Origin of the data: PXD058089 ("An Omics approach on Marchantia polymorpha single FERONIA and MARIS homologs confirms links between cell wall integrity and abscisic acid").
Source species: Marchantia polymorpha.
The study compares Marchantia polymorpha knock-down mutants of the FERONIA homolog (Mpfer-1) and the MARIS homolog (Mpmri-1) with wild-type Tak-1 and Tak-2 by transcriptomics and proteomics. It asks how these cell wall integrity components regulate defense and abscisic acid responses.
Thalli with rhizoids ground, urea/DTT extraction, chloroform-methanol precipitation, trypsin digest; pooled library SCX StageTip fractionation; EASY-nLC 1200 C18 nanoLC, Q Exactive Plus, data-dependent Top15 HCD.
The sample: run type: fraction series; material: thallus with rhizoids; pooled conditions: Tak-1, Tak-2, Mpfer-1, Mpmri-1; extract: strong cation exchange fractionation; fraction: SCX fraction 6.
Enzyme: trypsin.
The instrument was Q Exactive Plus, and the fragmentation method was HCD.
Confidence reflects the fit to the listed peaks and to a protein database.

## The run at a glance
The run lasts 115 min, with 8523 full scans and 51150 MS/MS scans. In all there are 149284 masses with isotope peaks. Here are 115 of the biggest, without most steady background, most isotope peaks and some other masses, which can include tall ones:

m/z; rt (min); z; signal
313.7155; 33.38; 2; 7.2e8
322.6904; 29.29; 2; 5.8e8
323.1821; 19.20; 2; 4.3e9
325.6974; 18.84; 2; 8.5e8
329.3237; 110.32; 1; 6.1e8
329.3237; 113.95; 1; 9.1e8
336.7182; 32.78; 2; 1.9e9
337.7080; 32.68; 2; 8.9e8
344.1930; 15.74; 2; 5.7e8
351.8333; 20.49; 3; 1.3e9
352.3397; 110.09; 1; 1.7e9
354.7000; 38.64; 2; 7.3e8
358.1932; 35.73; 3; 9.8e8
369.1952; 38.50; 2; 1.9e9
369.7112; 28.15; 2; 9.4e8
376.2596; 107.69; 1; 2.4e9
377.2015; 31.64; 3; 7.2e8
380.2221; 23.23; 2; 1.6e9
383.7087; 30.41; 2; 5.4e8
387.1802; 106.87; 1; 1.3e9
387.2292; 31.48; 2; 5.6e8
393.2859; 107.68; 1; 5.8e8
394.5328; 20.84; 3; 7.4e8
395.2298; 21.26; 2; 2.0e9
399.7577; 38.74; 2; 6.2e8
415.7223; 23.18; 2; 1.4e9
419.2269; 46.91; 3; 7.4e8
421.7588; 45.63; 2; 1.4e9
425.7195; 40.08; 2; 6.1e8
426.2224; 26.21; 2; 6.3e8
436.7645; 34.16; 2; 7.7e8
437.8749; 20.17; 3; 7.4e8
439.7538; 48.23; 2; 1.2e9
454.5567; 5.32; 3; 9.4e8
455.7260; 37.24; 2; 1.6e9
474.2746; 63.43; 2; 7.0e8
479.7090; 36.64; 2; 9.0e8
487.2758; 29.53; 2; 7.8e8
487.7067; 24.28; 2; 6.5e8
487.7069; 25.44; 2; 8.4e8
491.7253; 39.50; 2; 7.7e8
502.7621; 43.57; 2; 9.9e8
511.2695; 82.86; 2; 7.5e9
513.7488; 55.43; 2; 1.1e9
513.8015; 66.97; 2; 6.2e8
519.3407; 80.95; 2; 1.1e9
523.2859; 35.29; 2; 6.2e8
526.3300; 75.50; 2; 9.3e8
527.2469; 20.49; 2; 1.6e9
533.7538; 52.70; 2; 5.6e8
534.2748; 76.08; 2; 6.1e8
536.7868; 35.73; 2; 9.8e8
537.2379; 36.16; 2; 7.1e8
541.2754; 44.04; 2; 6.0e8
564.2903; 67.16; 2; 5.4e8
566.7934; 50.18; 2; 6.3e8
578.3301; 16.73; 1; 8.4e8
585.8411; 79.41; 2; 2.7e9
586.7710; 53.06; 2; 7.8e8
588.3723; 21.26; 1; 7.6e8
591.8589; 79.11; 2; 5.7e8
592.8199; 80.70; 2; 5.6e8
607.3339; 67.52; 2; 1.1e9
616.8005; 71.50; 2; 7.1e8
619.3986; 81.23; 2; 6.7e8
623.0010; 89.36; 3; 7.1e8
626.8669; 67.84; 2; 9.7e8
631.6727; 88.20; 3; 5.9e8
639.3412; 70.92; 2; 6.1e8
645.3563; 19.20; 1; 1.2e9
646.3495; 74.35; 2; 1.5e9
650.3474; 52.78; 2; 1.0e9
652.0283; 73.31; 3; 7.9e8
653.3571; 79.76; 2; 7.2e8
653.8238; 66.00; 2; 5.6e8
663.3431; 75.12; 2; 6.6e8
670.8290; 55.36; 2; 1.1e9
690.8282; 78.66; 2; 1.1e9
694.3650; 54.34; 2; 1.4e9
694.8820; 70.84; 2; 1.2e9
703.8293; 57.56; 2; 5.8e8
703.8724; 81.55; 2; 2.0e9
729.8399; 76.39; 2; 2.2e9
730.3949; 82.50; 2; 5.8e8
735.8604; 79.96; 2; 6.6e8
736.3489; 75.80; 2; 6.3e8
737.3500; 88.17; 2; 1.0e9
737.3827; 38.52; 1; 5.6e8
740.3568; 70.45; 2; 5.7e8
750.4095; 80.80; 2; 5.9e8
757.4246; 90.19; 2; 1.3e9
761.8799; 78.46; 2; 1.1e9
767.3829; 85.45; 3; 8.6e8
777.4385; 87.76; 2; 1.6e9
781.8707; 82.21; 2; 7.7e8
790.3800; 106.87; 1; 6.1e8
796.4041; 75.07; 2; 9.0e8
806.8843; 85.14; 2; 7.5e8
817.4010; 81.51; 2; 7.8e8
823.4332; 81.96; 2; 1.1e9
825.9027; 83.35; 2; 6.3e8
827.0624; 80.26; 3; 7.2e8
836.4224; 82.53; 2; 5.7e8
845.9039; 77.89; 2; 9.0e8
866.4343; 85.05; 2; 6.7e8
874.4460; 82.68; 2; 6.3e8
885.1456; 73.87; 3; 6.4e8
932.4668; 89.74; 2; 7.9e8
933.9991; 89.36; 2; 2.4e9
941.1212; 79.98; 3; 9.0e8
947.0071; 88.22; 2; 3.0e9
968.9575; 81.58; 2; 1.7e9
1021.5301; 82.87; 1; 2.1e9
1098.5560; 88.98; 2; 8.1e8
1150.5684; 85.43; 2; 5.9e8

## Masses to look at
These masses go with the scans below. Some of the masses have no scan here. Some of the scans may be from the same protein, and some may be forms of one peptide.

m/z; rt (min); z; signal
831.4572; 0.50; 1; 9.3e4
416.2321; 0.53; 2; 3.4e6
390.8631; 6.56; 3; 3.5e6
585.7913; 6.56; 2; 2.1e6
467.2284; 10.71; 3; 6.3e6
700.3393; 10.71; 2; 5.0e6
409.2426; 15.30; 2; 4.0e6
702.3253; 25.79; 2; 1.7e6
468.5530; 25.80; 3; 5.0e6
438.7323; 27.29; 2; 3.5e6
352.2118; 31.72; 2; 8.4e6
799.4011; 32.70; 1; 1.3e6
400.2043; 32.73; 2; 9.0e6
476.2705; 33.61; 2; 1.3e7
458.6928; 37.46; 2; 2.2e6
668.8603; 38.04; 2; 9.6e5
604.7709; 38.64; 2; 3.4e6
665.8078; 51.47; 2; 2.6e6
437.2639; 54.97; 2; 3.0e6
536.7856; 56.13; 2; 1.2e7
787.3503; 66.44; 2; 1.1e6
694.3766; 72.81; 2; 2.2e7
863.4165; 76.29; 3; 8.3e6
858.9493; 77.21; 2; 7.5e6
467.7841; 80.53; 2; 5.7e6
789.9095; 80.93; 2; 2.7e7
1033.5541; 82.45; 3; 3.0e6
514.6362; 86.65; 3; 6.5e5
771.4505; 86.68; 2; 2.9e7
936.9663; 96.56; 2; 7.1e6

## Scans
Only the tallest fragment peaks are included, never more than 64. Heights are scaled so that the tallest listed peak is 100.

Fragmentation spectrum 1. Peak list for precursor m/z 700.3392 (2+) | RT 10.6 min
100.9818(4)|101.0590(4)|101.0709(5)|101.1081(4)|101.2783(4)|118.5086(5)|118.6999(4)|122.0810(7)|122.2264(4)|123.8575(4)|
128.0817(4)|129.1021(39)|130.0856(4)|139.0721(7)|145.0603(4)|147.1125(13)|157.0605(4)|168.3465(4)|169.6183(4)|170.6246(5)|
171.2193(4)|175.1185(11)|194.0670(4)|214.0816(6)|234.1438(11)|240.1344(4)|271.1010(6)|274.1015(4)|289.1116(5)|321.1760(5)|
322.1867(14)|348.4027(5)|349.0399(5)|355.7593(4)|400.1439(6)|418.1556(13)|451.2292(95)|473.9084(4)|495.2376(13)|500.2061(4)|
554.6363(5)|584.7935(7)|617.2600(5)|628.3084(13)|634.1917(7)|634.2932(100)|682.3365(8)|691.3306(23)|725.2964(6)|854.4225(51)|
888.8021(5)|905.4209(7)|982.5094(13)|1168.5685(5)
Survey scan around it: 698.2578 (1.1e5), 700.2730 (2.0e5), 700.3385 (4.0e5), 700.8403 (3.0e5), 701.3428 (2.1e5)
Best match: GSSGEKPYVSSSSK (near certain)
From: BAT2 N-terminal domain-containing protein (AXG93_4291s1000, A0A176VQG3)
Ion assignments:
101.1081 immonium K
129.1021 y1-H2O
130.0856 y1-NH3
145.0603 b2
147.1125 y1
214.0816 b3-H2O
234.1438 y2
271.1010 b4-H2O
274.1015 int SGE
289.1116 b4
321.1760 y3
400.1439 b5-H2O
418.1556 b5
495.2376 y5
584.7935 y11++
628.3084 y12++
691.3306 parent-H2O++
854.4225 y8
982.5094 y9
1168.5685 y11

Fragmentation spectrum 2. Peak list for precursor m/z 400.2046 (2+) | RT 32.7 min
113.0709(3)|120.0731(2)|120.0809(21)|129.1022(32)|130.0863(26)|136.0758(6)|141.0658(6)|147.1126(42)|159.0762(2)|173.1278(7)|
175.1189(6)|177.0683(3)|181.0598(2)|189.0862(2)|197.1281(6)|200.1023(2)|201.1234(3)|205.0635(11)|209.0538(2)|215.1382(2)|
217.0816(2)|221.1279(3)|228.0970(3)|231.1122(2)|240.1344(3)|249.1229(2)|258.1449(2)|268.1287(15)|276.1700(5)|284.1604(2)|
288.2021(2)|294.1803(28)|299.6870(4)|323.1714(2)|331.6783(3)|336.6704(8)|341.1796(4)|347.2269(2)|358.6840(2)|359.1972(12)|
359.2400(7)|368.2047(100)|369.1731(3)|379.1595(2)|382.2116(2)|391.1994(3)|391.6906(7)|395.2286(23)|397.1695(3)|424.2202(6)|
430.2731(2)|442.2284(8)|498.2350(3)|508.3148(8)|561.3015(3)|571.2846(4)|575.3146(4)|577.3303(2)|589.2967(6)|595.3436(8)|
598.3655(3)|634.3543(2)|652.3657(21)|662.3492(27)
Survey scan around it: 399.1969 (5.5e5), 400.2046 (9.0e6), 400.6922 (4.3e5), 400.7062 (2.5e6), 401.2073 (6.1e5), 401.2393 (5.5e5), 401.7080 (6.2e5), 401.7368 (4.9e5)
Best match: M(+15.99)GSLTFK (near certain)
From: 1-deoxy-D-xylulose-5-phosphate reductoisomerase (AXG93_2317s1010, A0A176WN44)
Ion assignments:
120.0809 immonium F
129.1022 y1-H2O
130.0863 y1-NH3
141.0658 b2-CH4SO
147.1126 y1
177.0683 a2
205.0635 b2
228.0970 b3-CH4SO
240.1344 int GSL-H2O
258.1449 int GSL
276.1700 y2-H2O
294.1803 y2
341.1796 b4-CH4SO
368.2047 parent-CH4SO++
391.1994 parent-H2O++
391.6906 parent-NH3++
395.2286 y3
442.2284 b5-CH4SO
508.3148 y4
577.3303 y5-H2O
589.2967 b6-CH4SO
595.3436 y5
634.3543 y6-H2O
652.3657 y6

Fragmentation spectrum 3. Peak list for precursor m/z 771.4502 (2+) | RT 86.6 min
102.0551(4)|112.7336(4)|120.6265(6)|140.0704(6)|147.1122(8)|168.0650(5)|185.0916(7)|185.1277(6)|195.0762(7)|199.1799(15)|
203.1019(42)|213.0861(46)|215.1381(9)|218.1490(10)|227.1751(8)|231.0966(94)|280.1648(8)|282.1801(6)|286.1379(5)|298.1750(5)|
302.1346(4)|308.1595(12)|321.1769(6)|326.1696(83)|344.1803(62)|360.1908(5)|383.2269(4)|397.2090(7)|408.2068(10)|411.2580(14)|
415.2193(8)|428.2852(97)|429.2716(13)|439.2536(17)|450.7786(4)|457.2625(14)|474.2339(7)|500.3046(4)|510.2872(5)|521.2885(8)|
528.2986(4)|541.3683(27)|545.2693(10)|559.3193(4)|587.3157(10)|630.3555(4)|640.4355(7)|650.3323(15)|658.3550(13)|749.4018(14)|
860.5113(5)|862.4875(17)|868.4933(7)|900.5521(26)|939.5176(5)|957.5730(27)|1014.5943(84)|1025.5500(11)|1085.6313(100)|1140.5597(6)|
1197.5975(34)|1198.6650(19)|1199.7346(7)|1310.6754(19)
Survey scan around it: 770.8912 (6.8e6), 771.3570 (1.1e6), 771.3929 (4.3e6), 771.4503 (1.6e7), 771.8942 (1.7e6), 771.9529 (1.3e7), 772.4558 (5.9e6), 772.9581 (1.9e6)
Best match: ETLIAGGPYVLPLAK (near certain)
From: 1-deoxy-D-xylulose-5-phosphate reductoisomerase (AXG93_2317s1010, A0A176WN44)
Ion assignments:
102.0551 a1
147.1122 y1
185.1277 int IA
199.1799 int LI-CO
203.1019 a2
213.0861 b2-H2O
215.1381 int TL
218.1490 y2
227.1751 int LI
231.0966 b2
282.1801 int PLA
326.1696 b3-H2O
344.1803 b3
360.1908 int PYV
411.2580 y4-NH3
428.2852 y4
429.2716 a4
439.2536 b4-H2O
450.7786 y8++
457.2625 b4
500.3046 a5
510.2872 b5-H2O
528.2986 b5
541.3683 y5
640.4355 y6
900.5521 y8
957.5730 y9
1014.5943 y10
1085.6313 y11
Probable co-eluting peptide: TEIGDYLVELSSSK (2+, m/z 770.89): y3 321.1769, y4 408.2068, y5 521.2885, y6 650.3323, y7 749.4018, y8 862.4875, y9 1025.5500, y11 1197.5975, y12 1310.6754

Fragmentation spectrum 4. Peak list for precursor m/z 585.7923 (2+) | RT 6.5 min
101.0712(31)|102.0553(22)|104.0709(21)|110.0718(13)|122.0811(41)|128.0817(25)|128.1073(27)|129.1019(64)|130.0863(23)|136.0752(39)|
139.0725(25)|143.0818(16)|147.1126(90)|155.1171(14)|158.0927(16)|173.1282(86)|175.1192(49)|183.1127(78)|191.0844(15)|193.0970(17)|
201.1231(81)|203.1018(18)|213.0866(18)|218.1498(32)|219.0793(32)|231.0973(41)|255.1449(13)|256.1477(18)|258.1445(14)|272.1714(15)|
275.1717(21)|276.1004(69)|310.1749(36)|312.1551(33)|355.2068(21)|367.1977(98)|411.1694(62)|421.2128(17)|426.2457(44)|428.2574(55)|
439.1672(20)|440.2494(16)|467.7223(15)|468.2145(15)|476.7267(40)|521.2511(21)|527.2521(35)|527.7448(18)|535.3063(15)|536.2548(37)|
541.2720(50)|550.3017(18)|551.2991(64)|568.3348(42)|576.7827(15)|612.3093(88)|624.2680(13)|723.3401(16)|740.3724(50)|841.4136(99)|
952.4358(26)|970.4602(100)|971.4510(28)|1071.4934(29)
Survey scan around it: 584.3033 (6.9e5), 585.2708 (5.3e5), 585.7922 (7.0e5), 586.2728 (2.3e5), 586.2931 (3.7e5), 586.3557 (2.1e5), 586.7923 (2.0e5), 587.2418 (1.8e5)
Best match: VTETQADAHAK (near certain)
From: Uncharacterized protein (AXG93_2727s1260, A0A176VBY7)
Ion assignments:
101.0712 immonium Q
102.0553 immonium E
110.0718 immonium H
129.1019 y1-H2O
130.0863 y1-NH3
147.1126 y1
173.1282 a2
183.1127 b2-H2O
201.1231 b2
203.1018 int TE-CO
213.0866 int TE-H2O
218.1498 y2
231.0973 int TE
312.1551 b3-H2O
355.2068 y3
421.2128 y8++
426.2457 y4
468.2145 b9-H2O++
476.7267 y9-H2O++
527.2521 y10-H2O++
527.7448 y10-NH3++
536.2548 y10++
541.2720 y5
576.7827 parent-H2O++
612.3093 y6
723.3401 y7-NH3
740.3724 y7
841.4136 y8
952.4358 y9-H2O
970.4602 y9
1071.4934 y10

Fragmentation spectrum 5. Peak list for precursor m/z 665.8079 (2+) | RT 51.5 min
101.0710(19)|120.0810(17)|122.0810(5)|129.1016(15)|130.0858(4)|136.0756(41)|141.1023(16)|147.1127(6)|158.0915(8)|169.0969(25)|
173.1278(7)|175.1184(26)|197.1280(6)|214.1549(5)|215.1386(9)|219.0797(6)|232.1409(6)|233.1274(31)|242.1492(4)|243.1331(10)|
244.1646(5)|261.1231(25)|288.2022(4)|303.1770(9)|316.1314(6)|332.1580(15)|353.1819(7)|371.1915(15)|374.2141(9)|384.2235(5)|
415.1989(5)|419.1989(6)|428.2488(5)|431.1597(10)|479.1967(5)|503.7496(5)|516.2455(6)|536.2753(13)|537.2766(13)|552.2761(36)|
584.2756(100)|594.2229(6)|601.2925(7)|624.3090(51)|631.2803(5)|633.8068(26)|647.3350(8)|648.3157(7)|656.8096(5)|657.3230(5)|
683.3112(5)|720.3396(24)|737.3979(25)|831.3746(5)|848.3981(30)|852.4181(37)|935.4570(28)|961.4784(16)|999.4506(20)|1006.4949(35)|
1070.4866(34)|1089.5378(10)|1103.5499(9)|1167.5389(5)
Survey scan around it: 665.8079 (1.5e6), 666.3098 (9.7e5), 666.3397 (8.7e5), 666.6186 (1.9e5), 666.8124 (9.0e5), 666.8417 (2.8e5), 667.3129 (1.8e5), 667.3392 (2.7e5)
Best match: YPAM(+15.99)DISYAAGR (near certain)
From: 1-deoxy-D-xylulose-5-phosphate reductoisomerase (AXG93_2317s1010, A0A176WN44)
Ion assignments:
136.0756 immonium Y
141.1023 int PA-CO
158.0915 y1-NH3
169.0969 int PA
175.1184 y1
219.0797 int AM(+15.99)
232.1409 y2
233.1274 a2
261.1231 b2
303.1770 y3
316.1314 int PAM(+15.99)
332.1580 b3
374.2141 y4
415.1989 b4-CH4SO
431.1597 int PAM(+15.99)D
479.1967 b4
537.2766 y5
552.2761 y11-CH4SO++
584.2756 y11++
594.2229 b5
624.3090 y6
633.8068 parent-CH4SO++
656.8096 parent-H2O++
737.3979 y7
852.4181 y8
935.4570 y9-CH4SO
999.4506 y9
1006.4949 y10-CH4SO
1070.4866 y10
1103.5499 y11-CH4SO
1167.5389 y11
Probable co-eluting peptide: LEQIQGNTSWR (2+, m/z 666.34): b2 243.1331, b3 371.1915, y6 720.3396, y7 848.3981, y8 961.4784, y9 1089.5378

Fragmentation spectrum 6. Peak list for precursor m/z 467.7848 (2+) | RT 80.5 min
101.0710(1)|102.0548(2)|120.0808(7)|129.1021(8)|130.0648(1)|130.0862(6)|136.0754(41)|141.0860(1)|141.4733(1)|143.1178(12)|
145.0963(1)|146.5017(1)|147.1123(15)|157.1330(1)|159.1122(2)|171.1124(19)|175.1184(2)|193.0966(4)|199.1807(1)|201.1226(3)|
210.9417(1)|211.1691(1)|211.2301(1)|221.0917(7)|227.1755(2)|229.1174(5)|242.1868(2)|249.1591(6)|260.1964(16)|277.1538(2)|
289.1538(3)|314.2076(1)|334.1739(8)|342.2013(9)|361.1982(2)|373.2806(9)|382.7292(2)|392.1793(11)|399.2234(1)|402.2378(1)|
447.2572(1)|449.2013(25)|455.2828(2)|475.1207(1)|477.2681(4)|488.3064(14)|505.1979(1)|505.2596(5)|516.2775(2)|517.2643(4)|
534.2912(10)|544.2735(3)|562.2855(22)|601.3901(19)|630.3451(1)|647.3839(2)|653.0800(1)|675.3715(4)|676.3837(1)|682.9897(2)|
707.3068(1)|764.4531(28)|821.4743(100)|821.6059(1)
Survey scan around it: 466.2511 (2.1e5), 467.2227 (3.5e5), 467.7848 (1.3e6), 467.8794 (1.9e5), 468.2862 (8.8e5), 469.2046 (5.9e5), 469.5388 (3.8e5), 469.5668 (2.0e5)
Best match: IGYLDIIK (near certain)
From: 1-deoxy-D-xylulose-5-phosphate reductoisomerase (AXG93_2317s1010, A0A176WN44)
Ion assignments:
129.1021 y1-H2O
130.0862 y1-NH3
136.0754 immonium Y
143.1178 a2
147.1123 y1
171.1124 b2
193.0966 int GY-CO
199.1807 int II-CO
201.1226 int LD-CO
221.0917 int GY
227.1755 int II
229.1174 int LD
242.1868 y2-H2O
249.1591 int YL-CO
260.1964 y2
277.1538 int YL
334.1739 b3
342.2013 int LDI
373.2806 y3
382.7292 y6++
392.1793 int YLD
402.2378 y7-H2O++
447.2572 b4
449.2013 int GYLD
455.2828 int LDII
488.3064 y4
534.2912 a5
544.2735 b5-H2O
562.2855 b5
601.3901 y5
675.3715 b6
764.4531 y6
821.4743 y7

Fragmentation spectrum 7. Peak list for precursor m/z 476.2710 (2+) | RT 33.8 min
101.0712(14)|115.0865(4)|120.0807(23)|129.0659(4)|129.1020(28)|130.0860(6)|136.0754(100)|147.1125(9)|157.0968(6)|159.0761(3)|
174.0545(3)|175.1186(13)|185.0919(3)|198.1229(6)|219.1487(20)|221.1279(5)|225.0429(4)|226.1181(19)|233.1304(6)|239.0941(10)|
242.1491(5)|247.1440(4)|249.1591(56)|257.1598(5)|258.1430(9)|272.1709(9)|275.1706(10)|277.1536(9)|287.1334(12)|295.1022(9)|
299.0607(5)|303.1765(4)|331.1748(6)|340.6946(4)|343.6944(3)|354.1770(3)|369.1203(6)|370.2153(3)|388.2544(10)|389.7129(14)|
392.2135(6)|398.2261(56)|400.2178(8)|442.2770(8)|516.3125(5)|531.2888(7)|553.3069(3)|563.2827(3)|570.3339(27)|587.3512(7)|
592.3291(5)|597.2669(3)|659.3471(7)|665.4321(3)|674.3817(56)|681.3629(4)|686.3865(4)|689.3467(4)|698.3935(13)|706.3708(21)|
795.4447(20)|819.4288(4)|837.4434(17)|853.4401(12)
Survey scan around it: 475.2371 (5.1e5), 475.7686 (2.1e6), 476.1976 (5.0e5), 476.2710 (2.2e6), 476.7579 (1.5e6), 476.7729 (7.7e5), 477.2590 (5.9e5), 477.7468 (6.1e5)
Best match: GVPQQGLPR (very likely)
From: BAT2 N-terminal domain-containing protein (AXG93_4291s1000, A0A176VQG3)
Ion assignments:
101.0712 immonium Q
129.1020 a2
157.0968 b2
175.1186 y1
272.1709 y2
354.1770 int PQQ
389.7129 y7-NH3++
398.2261 y7++
442.2770 y4
553.3069 y5-NH3
570.3339 y5
681.3629 y6-NH3
698.3935 y6
795.4447 y7
Probable co-eluting peptide: LYSAQLQK (2+, m/z 475.77): y1 147.1125, y2 275.1706, b2 277.1536, y3 388.2544, y4 516.3125, b5 563.2827, y5 587.3512, y6 674.3817, y7 837.4434

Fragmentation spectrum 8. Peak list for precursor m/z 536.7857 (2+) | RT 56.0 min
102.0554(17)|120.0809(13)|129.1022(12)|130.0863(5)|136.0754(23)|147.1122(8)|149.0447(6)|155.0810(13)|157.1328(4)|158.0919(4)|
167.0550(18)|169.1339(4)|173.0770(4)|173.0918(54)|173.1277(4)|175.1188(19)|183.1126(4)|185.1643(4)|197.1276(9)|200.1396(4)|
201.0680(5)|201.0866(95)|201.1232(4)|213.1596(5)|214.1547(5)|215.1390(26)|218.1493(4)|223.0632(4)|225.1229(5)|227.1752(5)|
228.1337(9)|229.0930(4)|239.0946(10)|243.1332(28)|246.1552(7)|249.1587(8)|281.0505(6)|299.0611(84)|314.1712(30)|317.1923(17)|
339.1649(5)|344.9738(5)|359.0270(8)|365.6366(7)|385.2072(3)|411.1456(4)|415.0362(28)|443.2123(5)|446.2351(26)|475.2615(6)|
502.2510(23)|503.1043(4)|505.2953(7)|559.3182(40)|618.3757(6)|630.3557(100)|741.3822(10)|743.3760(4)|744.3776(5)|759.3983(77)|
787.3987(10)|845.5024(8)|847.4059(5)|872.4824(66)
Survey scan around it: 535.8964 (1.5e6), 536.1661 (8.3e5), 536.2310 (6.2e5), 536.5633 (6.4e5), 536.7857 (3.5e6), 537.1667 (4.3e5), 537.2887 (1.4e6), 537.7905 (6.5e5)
Best match: AELEALEAAR (near certain)
From: BAT2 N-terminal domain-containing protein (AXG93_4291s1000, A0A176VQG3)
Ion assignments:
102.0554 immonium E
158.0919 y1-NH3
173.0918 a2
175.1188 y1
201.0866 b2
215.1390 int EL-CO
225.1229 int EL-H2O
243.1332 int EL
246.1552 y2
314.1712 b3
317.1923 y3
385.2072 int ALEA
443.2123 b4
446.2351 y4
559.3182 y5
630.3557 y6
741.3822 y7-H2O
759.3983 y7
872.4824 y8

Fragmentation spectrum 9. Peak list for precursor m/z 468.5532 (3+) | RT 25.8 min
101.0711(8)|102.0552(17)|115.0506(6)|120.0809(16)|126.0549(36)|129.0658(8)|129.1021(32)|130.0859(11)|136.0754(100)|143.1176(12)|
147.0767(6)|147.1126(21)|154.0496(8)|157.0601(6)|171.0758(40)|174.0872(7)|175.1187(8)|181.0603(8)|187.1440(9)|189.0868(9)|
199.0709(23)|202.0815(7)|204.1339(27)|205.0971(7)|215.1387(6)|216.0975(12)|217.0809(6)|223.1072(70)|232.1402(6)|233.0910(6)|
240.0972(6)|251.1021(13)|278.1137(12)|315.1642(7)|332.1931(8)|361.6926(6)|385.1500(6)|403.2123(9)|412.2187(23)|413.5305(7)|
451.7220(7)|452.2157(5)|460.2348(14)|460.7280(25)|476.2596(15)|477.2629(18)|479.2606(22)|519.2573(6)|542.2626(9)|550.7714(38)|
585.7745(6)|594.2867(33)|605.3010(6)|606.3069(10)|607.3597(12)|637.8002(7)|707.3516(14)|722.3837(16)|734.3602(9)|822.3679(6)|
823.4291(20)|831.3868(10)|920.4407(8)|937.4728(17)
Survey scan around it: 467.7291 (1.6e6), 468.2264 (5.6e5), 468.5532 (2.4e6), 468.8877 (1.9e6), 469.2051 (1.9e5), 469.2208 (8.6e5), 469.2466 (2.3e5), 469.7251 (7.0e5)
Best match: ESSYNTDKFQGK (near certain)
From: BAT2 N-terminal domain-containing protein (AXG93_4291s1000, A0A176VQG3)
Ion assignments:
101.0711 immonium Q
102.0552 a1
120.0809 immonium F
129.1021 y1-H2O
130.0859 y1-NH3
136.0754 immonium Y
147.1126 y1
189.0868 a2
199.0709 b2-H2O
204.1339 y2
216.0975 int NT
217.0809 b2
223.1072 int SY-CO
233.0910 int SY-H2O
251.1021 int SY
278.1137 int YN
315.1642 y3-NH3
332.1931 y3
361.6926 y6++
403.2123 y7-H2O++
412.2187 y7++
460.2348 y8-H2O++
460.7280 y8-NH3++
479.2606 y4
519.2573 int DKFQ
542.2626 y9-NH3++
550.7714 y9++
585.7745 y10-NH3++
594.2867 y10++
607.3597 y5
637.8002 y11++
722.3837 y6
823.4291 y7
920.4407 y8-NH3
937.4728 y8

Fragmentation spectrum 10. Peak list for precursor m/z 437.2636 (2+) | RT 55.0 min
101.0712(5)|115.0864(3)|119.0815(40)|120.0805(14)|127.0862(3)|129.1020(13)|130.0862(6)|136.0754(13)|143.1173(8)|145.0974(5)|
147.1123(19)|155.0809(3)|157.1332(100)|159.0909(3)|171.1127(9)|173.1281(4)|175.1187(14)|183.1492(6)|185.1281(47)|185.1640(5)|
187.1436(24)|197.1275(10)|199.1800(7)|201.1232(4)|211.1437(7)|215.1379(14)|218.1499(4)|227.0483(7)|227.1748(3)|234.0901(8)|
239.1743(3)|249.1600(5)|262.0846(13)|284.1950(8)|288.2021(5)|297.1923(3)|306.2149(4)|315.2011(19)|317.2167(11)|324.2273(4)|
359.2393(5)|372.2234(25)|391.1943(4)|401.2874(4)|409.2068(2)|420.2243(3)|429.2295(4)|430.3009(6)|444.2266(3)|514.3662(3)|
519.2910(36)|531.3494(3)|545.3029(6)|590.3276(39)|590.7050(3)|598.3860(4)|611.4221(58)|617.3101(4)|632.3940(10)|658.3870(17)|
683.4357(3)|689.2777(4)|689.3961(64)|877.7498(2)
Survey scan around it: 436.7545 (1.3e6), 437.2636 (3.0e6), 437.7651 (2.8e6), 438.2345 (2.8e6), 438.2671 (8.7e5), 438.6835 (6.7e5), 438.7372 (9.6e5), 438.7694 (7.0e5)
Best match: AIVAFGPAK (near certain)
From: Uncharacterized protein (AXG93_2727s1260, A0A176VBY7)
Ion assignments:
120.0805 immonium F
127.0862 int GP-CO
129.1020 y1-H2O
130.0862 y1-NH3
143.1173 int VA-CO
147.1123 y1
155.0809 int GP
157.1332 a2
171.1127 int VA
185.1281 b2
201.1232 y2-NH3
218.1499 y2
284.1950 b3
297.1923 y3-H2O
315.2011 y3
372.2234 y4
519.2910 y5
590.3276 y6
689.3961 y7
Probable co-eluting peptide: ELTTLGIK (2+, m/z 437.77): y3 317.2167, y4 430.3009, y5 531.3494, y6 632.3940

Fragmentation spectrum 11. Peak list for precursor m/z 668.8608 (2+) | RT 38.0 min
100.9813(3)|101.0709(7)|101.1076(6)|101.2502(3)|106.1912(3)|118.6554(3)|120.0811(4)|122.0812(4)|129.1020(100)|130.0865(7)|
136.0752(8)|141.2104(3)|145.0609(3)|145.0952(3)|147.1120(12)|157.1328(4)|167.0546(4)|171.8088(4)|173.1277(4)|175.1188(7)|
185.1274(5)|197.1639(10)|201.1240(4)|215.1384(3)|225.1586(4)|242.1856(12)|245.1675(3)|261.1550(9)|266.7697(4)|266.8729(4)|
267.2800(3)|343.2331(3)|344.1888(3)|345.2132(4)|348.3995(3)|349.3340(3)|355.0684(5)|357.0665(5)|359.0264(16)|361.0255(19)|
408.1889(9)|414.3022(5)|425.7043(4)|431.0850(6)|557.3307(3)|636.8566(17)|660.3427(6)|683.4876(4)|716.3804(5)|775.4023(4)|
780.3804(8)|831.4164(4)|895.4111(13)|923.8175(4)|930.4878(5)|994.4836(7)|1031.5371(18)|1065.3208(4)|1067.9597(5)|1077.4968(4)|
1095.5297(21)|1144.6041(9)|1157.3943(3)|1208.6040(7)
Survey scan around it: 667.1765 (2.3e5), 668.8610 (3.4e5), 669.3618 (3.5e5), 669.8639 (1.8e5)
Best match: KITVDSATLM(+15.99)NK (near certain)
From: 1-deoxy-D-xylulose-5-phosphate reductoisomerase (AXG93_2317s1010, A0A176WN44)
Ion assignments:
101.1076 a1
129.1020 y1-H2O
130.0865 y1-NH3
147.1120 y1
225.1586 b2-NH3
242.1856 b2
261.1550 y2
343.2331 b3
344.1888 y3-CH4SO
408.1889 y3
557.3307 b5
636.8566 parent-CH4SO++
660.3427 parent-NH3++
780.3804 y7
831.4164 y8-CH4SO
895.4111 y8
930.4878 y9-CH4SO
994.4836 y9
1031.5371 y10-CH4SO
1095.5297 y10
1208.6040 y11

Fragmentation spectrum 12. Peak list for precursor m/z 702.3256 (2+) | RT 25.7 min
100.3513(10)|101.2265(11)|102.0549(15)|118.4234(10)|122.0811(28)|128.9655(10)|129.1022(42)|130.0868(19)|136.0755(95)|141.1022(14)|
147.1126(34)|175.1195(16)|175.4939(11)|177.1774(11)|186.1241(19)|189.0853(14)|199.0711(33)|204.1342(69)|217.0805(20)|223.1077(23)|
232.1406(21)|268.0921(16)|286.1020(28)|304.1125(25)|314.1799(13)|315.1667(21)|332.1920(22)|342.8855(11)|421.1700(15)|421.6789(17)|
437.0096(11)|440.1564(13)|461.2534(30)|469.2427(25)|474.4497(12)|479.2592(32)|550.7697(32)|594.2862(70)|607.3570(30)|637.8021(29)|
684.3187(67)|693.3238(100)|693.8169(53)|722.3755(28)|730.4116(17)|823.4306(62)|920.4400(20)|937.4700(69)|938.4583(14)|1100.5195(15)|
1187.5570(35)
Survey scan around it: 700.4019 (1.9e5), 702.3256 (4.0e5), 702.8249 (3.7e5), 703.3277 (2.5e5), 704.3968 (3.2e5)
Same neutral mass as scan 9, in a different charge state and at about the same time. Recurring here: scan 9's y4, y5, y6, y7, y8, y9++, y10++ and y11++.
Best match: ESSYNTDKFQGK (near certain)
From: BAT2 N-terminal domain-containing protein (AXG93_4291s1000, A0A176VQG3)
Ion assignments:
102.0549 a1
129.1022 y1-H2O
130.0868 y1-NH3
136.0755 immonium Y
147.1126 y1
186.1241 y2-H2O
189.0853 a2
199.0711 b2-H2O
204.1342 y2
217.0805 b2
286.1020 b3-H2O
304.1125 b3
314.1799 y3-H2O
315.1667 y3-NH3
332.1920 y3
469.2427 y8++
479.2592 y4
550.7697 y9++
594.2862 y10++
607.3570 y5
637.8021 y11++
693.3238 parent-H2O++
693.8169 parent-NH3++
722.3755 y6
823.4306 y7
920.4400 y8-NH3
937.4700 y8
1100.5195 y9
1187.5570 y10

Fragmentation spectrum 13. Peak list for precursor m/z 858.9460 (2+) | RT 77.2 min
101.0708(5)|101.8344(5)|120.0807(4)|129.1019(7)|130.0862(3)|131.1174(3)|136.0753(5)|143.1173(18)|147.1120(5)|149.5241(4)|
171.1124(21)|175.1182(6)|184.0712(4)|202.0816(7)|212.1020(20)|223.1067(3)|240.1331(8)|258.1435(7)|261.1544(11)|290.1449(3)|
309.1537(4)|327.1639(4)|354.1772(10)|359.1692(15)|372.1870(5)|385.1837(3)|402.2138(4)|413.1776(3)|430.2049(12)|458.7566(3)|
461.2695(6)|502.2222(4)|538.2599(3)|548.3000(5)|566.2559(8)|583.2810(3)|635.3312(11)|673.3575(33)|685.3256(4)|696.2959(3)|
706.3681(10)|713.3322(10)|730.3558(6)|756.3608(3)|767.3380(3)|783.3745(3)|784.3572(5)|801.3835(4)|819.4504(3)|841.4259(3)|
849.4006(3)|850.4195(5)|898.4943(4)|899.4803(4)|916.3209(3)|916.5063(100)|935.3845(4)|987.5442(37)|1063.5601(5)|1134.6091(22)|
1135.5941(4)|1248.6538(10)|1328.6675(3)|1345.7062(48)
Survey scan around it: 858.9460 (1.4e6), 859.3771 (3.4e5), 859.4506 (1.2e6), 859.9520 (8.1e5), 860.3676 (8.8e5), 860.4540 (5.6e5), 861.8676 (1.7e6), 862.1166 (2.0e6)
Best match: GLSNPNFAPLASSSLNK (near certain)
From: Uncharacterized protein (AXG93_2727s1260, A0A176VBY7)
Ion assignments:
120.0807 immonium F
129.1019 y1-H2O
130.0862 y1-NH3
143.1173 a2
147.1120 y1
171.1124 b2
184.0712 int SN-H2O
202.0816 int SN
212.1020 int NP
240.1331 b3-H2O
258.1435 b3
261.1544 y2
354.1772 b4-H2O
359.1692 int PNF
372.1870 b4
413.1776 int SNPN
430.2049 int PNFA
458.7566 y9++
461.2695 y4
548.3000 y5
566.2559 b6-NH3
583.2810 b6
635.3312 y6
673.3575 y13++
706.3681 y7
730.3558 b7
783.3745 b8-H2O
784.3572 b8-NH3
801.3835 b8
819.4504 y8
898.4943 y9-H2O
899.4803 y9-NH3
916.5063 y9
987.5442 y10
1134.6091 y11
1248.6538 y12
1328.6675 y13-NH3
1345.7062 y13

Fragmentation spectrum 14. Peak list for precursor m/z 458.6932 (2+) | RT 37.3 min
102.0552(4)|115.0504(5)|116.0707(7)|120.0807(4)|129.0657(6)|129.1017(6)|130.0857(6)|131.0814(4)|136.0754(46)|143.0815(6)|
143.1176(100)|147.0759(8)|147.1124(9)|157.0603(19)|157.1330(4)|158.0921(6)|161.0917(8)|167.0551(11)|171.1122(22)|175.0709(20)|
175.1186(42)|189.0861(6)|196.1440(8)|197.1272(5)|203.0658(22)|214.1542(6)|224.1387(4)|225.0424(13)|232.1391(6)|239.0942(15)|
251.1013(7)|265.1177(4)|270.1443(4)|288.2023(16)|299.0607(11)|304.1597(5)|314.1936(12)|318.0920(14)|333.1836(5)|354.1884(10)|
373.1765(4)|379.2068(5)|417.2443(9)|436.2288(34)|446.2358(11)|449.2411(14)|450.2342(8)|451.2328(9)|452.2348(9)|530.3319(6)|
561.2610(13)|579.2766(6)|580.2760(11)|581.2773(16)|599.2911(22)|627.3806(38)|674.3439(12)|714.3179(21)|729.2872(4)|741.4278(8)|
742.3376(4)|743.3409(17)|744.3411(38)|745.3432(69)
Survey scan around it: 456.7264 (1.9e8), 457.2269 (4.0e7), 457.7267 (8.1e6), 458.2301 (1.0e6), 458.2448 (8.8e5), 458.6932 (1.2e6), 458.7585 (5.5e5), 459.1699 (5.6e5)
Best match: SDDYGFGR (near certain)
From: BAT2 N-terminal domain-containing protein (AXG93_4291s1000, A0A176VQG3)
Ion assignments:
120.0807 immonium F
136.0754 immonium Y
158.0921 y1-NH3
175.0709 a2
175.1186 y1
203.0658 b2
232.1391 y2
318.0920 b3
379.2068 y3
436.2288 y4
599.2911 y5
714.3179 y6

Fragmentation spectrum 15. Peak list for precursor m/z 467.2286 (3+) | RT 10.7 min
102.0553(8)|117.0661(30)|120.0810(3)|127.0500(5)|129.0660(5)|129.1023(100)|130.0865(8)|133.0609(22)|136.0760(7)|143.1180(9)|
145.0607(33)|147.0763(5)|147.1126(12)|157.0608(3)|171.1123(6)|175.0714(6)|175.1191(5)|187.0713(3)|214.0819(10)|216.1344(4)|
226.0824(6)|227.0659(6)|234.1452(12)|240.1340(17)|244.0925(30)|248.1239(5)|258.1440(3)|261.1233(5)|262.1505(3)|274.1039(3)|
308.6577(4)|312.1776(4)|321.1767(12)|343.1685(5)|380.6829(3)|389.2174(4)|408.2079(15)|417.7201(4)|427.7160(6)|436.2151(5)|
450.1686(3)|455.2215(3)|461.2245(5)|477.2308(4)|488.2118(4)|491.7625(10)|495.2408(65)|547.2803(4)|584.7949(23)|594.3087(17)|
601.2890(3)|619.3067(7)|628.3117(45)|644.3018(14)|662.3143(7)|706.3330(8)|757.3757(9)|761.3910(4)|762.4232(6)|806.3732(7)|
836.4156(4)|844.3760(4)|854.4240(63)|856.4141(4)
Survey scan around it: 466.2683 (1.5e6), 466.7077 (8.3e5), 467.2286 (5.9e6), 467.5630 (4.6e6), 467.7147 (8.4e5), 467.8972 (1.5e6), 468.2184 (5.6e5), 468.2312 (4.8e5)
Same neutral mass as scan 1, in a different charge state and at about the same time. Recurring here: scan 1's b2, y1, y2, y3, y5, y8, y11++ and y12++.
Best match: GSSGEKPYVSSSSK (near certain)
From: BAT2 N-terminal domain-containing protein (AXG93_4291s1000, A0A176VQG3)
Ion assignments:
102.0553 immonium E
117.0661 a2
127.0500 b2-H2O
129.1023 y1-H2O
130.0865 y1-NH3
136.0760 immonium Y
145.0607 b2
147.0763 int SS-CO
147.1126 y1
157.0608 int SS-H2O
175.0714 int SS
187.0713 int GE
214.0819 b3-H2O
216.1344 y2-H2O
234.1452 y2
240.1340 int EK-H2O
248.1239 y5++
258.1440 int EK
261.1233 int PY
274.1039 int SGE
321.1767 y3
389.2174 int KPY
408.2079 y4
427.7160 y8++
461.2245 parent-H2O+++
477.2308 y5-H2O
491.7625 y9++
495.2408 y5
547.2803 y10-H2O++
584.7949 y11++
594.3087 y6
619.3067 y12-H2O++
628.3117 y12++
757.3757 y7
806.3732 b8
836.4156 y8-H2O
854.4240 y8

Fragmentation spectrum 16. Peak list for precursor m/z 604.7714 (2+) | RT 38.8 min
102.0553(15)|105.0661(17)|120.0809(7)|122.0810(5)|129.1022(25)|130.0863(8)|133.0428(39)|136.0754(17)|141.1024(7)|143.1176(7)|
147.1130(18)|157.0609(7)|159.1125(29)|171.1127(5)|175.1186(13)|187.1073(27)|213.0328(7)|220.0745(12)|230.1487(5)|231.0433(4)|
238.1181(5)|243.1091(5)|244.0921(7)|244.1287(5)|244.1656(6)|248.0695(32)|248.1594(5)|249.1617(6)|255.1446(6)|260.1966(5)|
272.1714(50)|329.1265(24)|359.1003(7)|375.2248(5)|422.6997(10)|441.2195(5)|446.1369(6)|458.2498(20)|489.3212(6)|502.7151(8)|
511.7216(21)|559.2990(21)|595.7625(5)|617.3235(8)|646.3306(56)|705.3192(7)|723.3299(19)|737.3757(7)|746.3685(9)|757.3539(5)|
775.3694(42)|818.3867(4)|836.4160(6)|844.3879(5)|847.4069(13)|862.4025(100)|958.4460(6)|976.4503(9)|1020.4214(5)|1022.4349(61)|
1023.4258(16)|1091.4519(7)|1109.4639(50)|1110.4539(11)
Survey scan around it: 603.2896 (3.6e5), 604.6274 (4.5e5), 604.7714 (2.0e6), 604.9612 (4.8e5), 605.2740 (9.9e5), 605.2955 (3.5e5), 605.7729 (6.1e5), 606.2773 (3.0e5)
Best match: VSC(+57.02)SESTWPR (near certain)
From: 1-deoxy-D-xylulose-5-phosphate reductoisomerase (AXG93_2317s1010, A0A176WN44)
Ion assignments:
102.0553 immonium E
133.0428 immonium C(cam)
159.1125 a2
175.1186 y1
187.1073 b2
220.0745 int SC(+57.02)-CO
248.0695 int SC(+57.02)
255.1446 y2-NH3
272.1714 y2
329.1265 b3-H2O
422.6997 y7-H2O++
441.2195 y3-NH3
458.2498 y3
502.7151 y8-H2O++
511.7216 y8++
559.2990 y4
595.7625 parent-H2O++
646.3306 y5
757.3539 y6-H2O
775.3694 y6
844.3879 y7-H2O
862.4025 y7
1022.4349 y8
1091.4519 y9-H2O
1109.4639 y9
Probable co-eluting peptide: KTQDSYLETENQVEK (3+, m/z 604.63): y1 147.1130, b2 230.1487, y3 375.2248, y5 617.3235, b6 723.3299, y6 746.3685, b7 836.4160, y8 976.4503

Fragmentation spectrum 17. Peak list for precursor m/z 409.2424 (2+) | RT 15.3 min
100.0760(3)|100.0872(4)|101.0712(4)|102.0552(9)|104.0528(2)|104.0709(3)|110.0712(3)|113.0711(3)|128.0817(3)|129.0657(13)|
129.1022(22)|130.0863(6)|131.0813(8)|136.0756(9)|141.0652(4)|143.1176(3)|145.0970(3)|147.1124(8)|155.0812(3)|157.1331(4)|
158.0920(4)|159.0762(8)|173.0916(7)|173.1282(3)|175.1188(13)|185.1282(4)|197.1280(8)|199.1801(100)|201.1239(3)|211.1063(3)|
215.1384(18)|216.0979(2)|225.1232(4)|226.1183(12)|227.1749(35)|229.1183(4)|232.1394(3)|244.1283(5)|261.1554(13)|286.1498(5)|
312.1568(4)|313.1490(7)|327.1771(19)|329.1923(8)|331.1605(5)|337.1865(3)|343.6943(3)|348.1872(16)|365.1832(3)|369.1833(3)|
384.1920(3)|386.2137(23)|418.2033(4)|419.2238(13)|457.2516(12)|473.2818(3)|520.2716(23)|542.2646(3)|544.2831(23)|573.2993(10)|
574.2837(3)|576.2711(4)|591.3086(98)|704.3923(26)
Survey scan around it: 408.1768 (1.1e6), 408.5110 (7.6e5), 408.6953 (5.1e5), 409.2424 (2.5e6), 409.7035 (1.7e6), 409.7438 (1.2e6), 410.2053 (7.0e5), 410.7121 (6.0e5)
Best match: LLATASNK (near certain)
From: Uncharacterized protein (AXG93_2727s1260, A0A176VBY7)
Ion assignments:
129.1022 y1-H2O
130.0863 y1-NH3
131.0813 int AS-CO
141.0652 int AS-H2O
145.0970 int AT-CO
147.1124 y1
155.0812 int AT-H2O
157.1331 int LA-CO
159.0762 int AS
173.0916 int AT
185.1282 int LA
199.1801 a2
227.1749 b2
244.1283 y2-NH3
261.1554 y2
331.1605 y3-NH3
343.6943 y7-H2O++
348.1872 y3
419.2238 y4
520.2716 y5
573.2993 y6-H2O
574.2837 y6-NH3
591.3086 y6
704.3923 y7

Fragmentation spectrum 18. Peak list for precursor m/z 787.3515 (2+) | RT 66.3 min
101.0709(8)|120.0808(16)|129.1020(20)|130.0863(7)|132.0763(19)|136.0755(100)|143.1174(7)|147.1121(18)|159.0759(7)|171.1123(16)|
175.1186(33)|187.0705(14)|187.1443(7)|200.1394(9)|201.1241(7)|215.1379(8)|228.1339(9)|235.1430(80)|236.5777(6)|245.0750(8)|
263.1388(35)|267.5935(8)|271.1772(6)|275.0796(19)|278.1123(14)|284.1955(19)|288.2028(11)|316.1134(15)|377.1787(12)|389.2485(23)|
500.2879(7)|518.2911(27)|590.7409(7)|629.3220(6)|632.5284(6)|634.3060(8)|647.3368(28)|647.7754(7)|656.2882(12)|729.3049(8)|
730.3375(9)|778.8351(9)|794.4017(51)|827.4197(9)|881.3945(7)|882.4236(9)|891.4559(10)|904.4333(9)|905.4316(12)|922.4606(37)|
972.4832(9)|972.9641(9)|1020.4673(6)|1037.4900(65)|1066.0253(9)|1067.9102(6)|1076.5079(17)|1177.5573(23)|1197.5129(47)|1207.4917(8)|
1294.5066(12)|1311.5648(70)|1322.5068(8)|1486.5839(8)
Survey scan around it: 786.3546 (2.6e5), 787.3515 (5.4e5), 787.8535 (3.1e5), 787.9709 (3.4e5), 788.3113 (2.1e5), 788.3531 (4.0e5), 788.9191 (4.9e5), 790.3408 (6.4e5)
Best match: VYNC(+57.02)DQFEETLR (near certain)
From: Uncharacterized protein (AXG93_2727s1260, A0A176VBY7)
Ion assignments:
101.0709 immonium Q
120.0808 immonium F
136.0755 immonium Y
175.1186 y1
187.1443 int TL-CO
215.1379 int TL
235.1430 a2
263.1388 b2
271.1772 y2-NH3
275.0796 int NC(+57.02)
278.1123 int YN
288.2028 y2
377.1787 b3
389.2485 y3
500.2879 y4-H2O
518.2911 y4
590.7409 y9-NH3++
629.3220 y5-H2O
647.3368 y5
647.7754 y10-NH3++
656.2882 y10++
729.3049 y11-NH3++
778.8351 parent-NH3++
794.4017 y6
905.4316 y7-NH3
922.4606 y7
1020.4673 y8-NH3
1037.4900 y8
1197.5129 y9
1311.5648 y10

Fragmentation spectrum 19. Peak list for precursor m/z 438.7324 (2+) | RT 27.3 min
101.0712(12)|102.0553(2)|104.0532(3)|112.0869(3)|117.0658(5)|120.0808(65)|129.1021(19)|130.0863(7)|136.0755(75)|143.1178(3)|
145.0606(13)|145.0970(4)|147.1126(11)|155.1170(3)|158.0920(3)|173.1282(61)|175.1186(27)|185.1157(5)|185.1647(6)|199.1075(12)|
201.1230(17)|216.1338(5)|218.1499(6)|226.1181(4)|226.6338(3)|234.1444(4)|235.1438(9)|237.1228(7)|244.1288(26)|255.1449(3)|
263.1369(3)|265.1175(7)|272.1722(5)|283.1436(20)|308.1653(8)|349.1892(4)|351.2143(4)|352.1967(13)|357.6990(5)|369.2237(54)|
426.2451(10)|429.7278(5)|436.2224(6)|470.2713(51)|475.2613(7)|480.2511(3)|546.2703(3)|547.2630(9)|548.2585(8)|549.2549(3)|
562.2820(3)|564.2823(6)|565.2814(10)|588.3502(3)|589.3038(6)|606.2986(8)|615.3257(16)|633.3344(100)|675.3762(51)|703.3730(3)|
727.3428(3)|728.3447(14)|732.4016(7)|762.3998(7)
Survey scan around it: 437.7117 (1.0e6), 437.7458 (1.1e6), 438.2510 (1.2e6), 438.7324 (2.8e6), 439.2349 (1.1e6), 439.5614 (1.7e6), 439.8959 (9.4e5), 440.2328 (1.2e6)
Best match: SGVYTPPR (near certain)
From: BAT2 N-terminal domain-containing protein (AXG93_4291s1000, A0A176VQG3)
Ion assignments:
112.0869 immonium R-NH3
117.0658 a2
136.0755 immonium Y
145.0606 b2
158.0920 y1-NH3
175.1186 y1
199.1075 int TP
216.1338 a3
226.1181 b3-H2O
226.6338 y4-H2O++
235.1438 int VY-CO
237.1228 int YT-CO
244.1288 b3
255.1449 y2-NH3
263.1369 int VY
265.1175 int YT
272.1722 y2
308.1653 y5-H2O++
351.2143 y3-H2O
352.1967 y3-NH3
357.6990 y6-H2O++
369.2237 y3
429.7278 parent-H2O++
470.2713 y4
615.3257 y5-H2O
633.3344 y5
732.4016 y6

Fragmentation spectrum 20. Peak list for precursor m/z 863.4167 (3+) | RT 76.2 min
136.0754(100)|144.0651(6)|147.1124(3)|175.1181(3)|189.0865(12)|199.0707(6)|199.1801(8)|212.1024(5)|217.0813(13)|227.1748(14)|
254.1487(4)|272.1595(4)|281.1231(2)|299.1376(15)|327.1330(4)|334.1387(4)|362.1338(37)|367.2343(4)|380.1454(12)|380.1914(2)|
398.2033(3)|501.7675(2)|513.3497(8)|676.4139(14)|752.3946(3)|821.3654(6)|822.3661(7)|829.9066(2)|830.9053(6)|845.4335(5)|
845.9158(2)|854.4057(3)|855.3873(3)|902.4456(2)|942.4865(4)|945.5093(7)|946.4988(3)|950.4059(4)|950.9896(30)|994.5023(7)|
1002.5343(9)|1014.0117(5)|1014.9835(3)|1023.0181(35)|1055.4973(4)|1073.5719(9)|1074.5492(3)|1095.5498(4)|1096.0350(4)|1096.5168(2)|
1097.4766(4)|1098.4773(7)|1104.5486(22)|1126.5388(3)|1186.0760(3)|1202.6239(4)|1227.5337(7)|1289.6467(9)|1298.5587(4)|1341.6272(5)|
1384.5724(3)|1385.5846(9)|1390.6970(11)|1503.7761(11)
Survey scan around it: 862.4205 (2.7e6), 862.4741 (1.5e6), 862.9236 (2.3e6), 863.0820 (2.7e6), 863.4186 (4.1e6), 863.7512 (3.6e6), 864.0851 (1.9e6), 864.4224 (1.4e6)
Best match: DTYYGSPNSVLTSEAGPGDYPIRK picked at isotope +1 (near certain)
From: BAT2 N-terminal domain-containing protein (AXG93_4291s1000, A0A176VQG3)
Ion assignments:
136.0754 immonium Y
147.1124 y1
189.0865 a2
199.0707 b2-H2O
212.1024 int PN
217.0813 b2
299.1376 int YY-CO
327.1330 int YY
362.1338 b3-H2O
380.1454 b3
398.2033 int PNSV
501.7675 y9++
513.3497 y4
676.4139 y5
752.3946 y14++
845.4335 y16++
942.4865 y18-NH3++
945.5093 y8
950.9896 y18++
994.5023 y19++
1002.5343 y9
1014.0117 y20-H2O++
1023.0181 y20++
1073.5719 y10
1095.5498 y21-H2O++
1096.0350 y21-NH3++
1104.5486 y21++
1186.0760 y22++
1202.6239 y11
1289.6467 y12
1390.6970 y13
1503.7761 y14

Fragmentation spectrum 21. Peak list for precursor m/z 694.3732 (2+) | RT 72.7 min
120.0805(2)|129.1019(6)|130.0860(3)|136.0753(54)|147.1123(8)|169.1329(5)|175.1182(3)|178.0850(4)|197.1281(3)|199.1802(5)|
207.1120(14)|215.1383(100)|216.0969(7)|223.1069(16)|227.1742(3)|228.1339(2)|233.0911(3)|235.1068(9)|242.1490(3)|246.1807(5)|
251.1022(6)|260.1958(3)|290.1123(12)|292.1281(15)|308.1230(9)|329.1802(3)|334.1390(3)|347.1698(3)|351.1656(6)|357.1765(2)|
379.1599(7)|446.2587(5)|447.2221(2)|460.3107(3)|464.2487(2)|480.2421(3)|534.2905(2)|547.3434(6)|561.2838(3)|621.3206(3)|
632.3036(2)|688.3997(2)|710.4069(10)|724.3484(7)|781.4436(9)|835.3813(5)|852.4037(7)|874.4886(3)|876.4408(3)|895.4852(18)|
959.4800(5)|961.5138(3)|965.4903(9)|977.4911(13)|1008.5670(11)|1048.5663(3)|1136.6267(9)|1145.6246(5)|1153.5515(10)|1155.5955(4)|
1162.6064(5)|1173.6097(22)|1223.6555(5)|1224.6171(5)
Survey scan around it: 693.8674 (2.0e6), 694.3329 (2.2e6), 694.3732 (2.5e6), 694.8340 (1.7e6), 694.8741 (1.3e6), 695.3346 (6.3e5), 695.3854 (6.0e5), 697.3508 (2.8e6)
Best match: YSGALNAYSTIVK picked at isotope +1 (very likely)
From: Uncoupling protein (AXG93_154s1840, A0A176VIK5)
Ion assignments:
129.1019 y1-H2O
130.0860 y1-NH3
136.0753 immonium Y
147.1123 y1
216.0969 int SGA
223.1069 a2
233.0911 b2-H2O
242.1490 int GAL
246.1807 y2
251.1022 b2
290.1123 b3-H2O
308.1230 b3
329.1802 int SGAL
351.1656 a4
379.1599 b4
460.3107 y4
547.3434 y5
710.4069 y6
781.4436 y7
895.4852 y8
1008.5670 y9
1136.6267 y11
1223.6555 y12
Probable co-eluting peptide: YAGMLQYDGELK (2+, m/z 694.33): b2 235.1068, y2 260.1958, b3 292.1281, y4 446.2587, y5 561.2838, y6 724.3484, y7 852.4037, y8 965.4903, y10 1153.5515

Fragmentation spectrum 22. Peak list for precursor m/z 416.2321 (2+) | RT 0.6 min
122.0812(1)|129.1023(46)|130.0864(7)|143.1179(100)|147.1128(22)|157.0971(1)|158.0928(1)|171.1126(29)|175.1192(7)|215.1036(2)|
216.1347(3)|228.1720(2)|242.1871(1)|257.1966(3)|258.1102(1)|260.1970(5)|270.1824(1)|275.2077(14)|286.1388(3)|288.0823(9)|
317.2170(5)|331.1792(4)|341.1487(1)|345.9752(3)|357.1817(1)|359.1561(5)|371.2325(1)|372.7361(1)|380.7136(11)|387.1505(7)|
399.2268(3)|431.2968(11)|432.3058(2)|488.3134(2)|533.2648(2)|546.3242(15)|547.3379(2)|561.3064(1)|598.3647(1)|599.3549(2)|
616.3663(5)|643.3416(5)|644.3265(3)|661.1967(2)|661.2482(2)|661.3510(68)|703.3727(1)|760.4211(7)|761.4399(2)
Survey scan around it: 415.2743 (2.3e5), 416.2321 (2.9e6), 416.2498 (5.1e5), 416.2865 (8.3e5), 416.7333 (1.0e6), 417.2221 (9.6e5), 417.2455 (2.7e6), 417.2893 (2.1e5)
Best match: AVDDGVKK (near certain)
From: 1-deoxy-D-xylulose-5-phosphate reductoisomerase (AXG93_2317s1010, A0A176WN44)
Ion assignments:
129.1023 y1-H2O
130.0864 y1-NH3
143.1179 a2
147.1128 y1
157.0971 int GV
171.1126 b2
215.1036 int VD
228.1720 int VK
257.1966 y2-H2O
275.2077 y2
286.1388 b3
288.0823 int DDG
331.1792 y6++
380.7136 y7++
387.1505 int VDDG
431.2968 y4
546.3242 y5
643.3416 y6-H2O
644.3265 y6-NH3
661.3510 y6
760.4211 y7

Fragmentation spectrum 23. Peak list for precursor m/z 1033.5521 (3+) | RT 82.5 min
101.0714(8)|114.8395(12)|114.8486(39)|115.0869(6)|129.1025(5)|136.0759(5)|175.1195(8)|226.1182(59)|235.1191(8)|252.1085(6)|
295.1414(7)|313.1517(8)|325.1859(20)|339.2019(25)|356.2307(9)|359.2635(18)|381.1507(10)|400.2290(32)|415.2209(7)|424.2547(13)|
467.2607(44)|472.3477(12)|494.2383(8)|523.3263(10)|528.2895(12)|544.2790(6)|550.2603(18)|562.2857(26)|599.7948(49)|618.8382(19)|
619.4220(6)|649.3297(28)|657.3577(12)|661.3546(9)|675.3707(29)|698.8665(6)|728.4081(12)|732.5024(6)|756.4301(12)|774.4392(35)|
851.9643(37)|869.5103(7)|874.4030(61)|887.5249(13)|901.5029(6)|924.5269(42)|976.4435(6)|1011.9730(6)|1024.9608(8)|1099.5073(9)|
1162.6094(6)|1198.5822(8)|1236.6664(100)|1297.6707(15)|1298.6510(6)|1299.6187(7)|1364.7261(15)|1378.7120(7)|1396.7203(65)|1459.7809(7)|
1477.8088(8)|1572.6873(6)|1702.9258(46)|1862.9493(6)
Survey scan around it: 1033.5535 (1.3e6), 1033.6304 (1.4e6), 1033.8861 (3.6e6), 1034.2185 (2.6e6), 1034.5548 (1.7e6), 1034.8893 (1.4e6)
Best match: HPGDEPLQPQVVVPQLQPSQPVSLQPQR (near certain)
From: BAT2 N-terminal domain-containing protein (AXG93_4291s1000, A0A176VQG3)
Ion assignments:
101.0714 immonium Q
175.1195 y1
226.1182 int QP
235.1191 b2
295.1414 int QPS-H2O
313.1517 int QPS
325.1859 int PQV
339.2019 int PLQ
400.2290 y3
424.2547 int PQVV
467.2607 int LQPQ
523.3263 int PQVVV
528.2895 y4
550.2603 b10++
599.7948 b11++
618.8382 y11++
649.3297 b12++
698.8665 b13++
728.4081 y6
851.9643 y15++
874.4030 b8
901.5029 y16++
924.5269 y8
1099.5073 b10
1198.5822 b11
1236.6664 y11
1364.7261 y12
1378.7120 b13-H2O
1396.7203 b13
1477.8088 y13
1702.9258 y15

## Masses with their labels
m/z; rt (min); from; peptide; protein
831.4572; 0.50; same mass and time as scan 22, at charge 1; AVDDGVKK; 1-deoxy-D-xylulose-5-phosphate reductoisomerase (A0A176WN44)
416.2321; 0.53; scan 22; AVDDGVKK; 1-deoxy-D-xylulose-5-phosphate reductoisomerase (A0A176WN44)
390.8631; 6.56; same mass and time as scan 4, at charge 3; VTETQADAHAK; Uncharacterized protein (A0A176VBY7)
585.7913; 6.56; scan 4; VTETQADAHAK; Uncharacterized protein (A0A176VBY7)
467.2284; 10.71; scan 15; GSSGEKPYVSSSSK; BAT2 N-terminal domain-containing protein (A0A176VQG3)
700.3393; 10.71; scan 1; GSSGEKPYVSSSSK; BAT2 N-terminal domain-containing protein (A0A176VQG3)
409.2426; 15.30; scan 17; LLATASNK; Uncharacterized protein (A0A176VBY7)
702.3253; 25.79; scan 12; ESSYNTDKFQGK; BAT2 N-terminal domain-containing protein (A0A176VQG3)
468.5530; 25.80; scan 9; ESSYNTDKFQGK; BAT2 N-terminal domain-containing protein (A0A176VQG3)
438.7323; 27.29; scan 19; SGVYTPPR; BAT2 N-terminal domain-containing protein (A0A176VQG3)
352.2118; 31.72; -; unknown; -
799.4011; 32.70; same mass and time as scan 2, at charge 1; M(+15.99)GSLTFK; 1-deoxy-D-xylulose-5-phosphate reductoisomerase (A0A176WN44)
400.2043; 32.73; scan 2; M(+15.99)GSLTFK; 1-deoxy-D-xylulose-5-phosphate reductoisomerase (A0A176WN44)
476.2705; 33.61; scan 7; GVPQQGLPR; BAT2 N-terminal domain-containing protein (A0A176VQG3)
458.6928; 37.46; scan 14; SDDYGFGR; BAT2 N-terminal domain-containing protein (A0A176VQG3)
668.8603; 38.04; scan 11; KITVDSATLM(+15.99)NK; 1-deoxy-D-xylulose-5-phosphate reductoisomerase (A0A176WN44)
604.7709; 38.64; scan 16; VSC(+57.02)SESTWPR; 1-deoxy-D-xylulose-5-phosphate reductoisomerase (A0A176WN44)
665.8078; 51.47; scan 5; YPAM(+15.99)DISYAAGR; 1-deoxy-D-xylulose-5-phosphate reductoisomerase (A0A176WN44)
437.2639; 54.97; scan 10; AIVAFGPAK; Uncharacterized protein (A0A176VBY7)
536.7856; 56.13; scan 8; AELEALEAAR; BAT2 N-terminal domain-containing protein (A0A176VQG3)
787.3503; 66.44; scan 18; VYNC(+57.02)DQFEETLR; Uncharacterized protein (A0A176VBY7)
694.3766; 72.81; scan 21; YSGALNAYSTIVK picked at isotope +1; Uncoupling protein (A0A176VIK5)
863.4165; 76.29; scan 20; DTYYGSPNSVLTSEAGPGDYPIRK picked at isotope +1; BAT2 N-terminal domain-containing protein (A0A176VQG3)
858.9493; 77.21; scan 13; GLSNPNFAPLASSSLNK; Uncharacterized protein (A0A176VBY7)
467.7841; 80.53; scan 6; IGYLDIIK; 1-deoxy-D-xylulose-5-phosphate reductoisomerase (A0A176WN44)
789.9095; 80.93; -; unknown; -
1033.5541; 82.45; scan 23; HPGDEPLQPQVVVPQLQPSQPVSLQPQR; BAT2 N-terminal domain-containing protein (A0A176VQG3)
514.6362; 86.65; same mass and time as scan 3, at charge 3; ETLIAGGPYVLPLAK; 1-deoxy-D-xylulose-5-phosphate reductoisomerase (A0A176WN44)
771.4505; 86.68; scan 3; ETLIAGGPYVLPLAK; 1-deoxy-D-xylulose-5-phosphate reductoisomerase (A0A176WN44)
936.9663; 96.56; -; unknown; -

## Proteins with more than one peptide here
- Scans 1, 7, 8, 9, 12, 14, 15, 19, 20 and 23: 8 peptides of BAT2 N-terminal domain-containing protein (AXG93_4291s1000, A0A176VQG3). These scans cover residues 234-241, 317-344, 441-448, 822-831, 1035-1058, 1234-1245, 2837-2845 and 2871-2884 of its 2921 residues.
- Scans 2, 3, 5, 6, 11, 16 and 22: 7 peptides of 1-deoxy-D-xylulose-5-phosphate reductoisomerase (AXG93_2317s1010, A0A176WN44). These scans cover residues 174-181, 311-325, 392-403, 465-474, 480-486, 493-504 and 529-536 of its 587 residues.
- Scans 4, 10, 13, 17 and 18: 5 peptides of Uncharacterized protein (AXG93_2727s1260, A0A176VBY7). These scans cover residues 39-55, 114-125, 274-281, 345-355 and 432-440 of its 499 residues.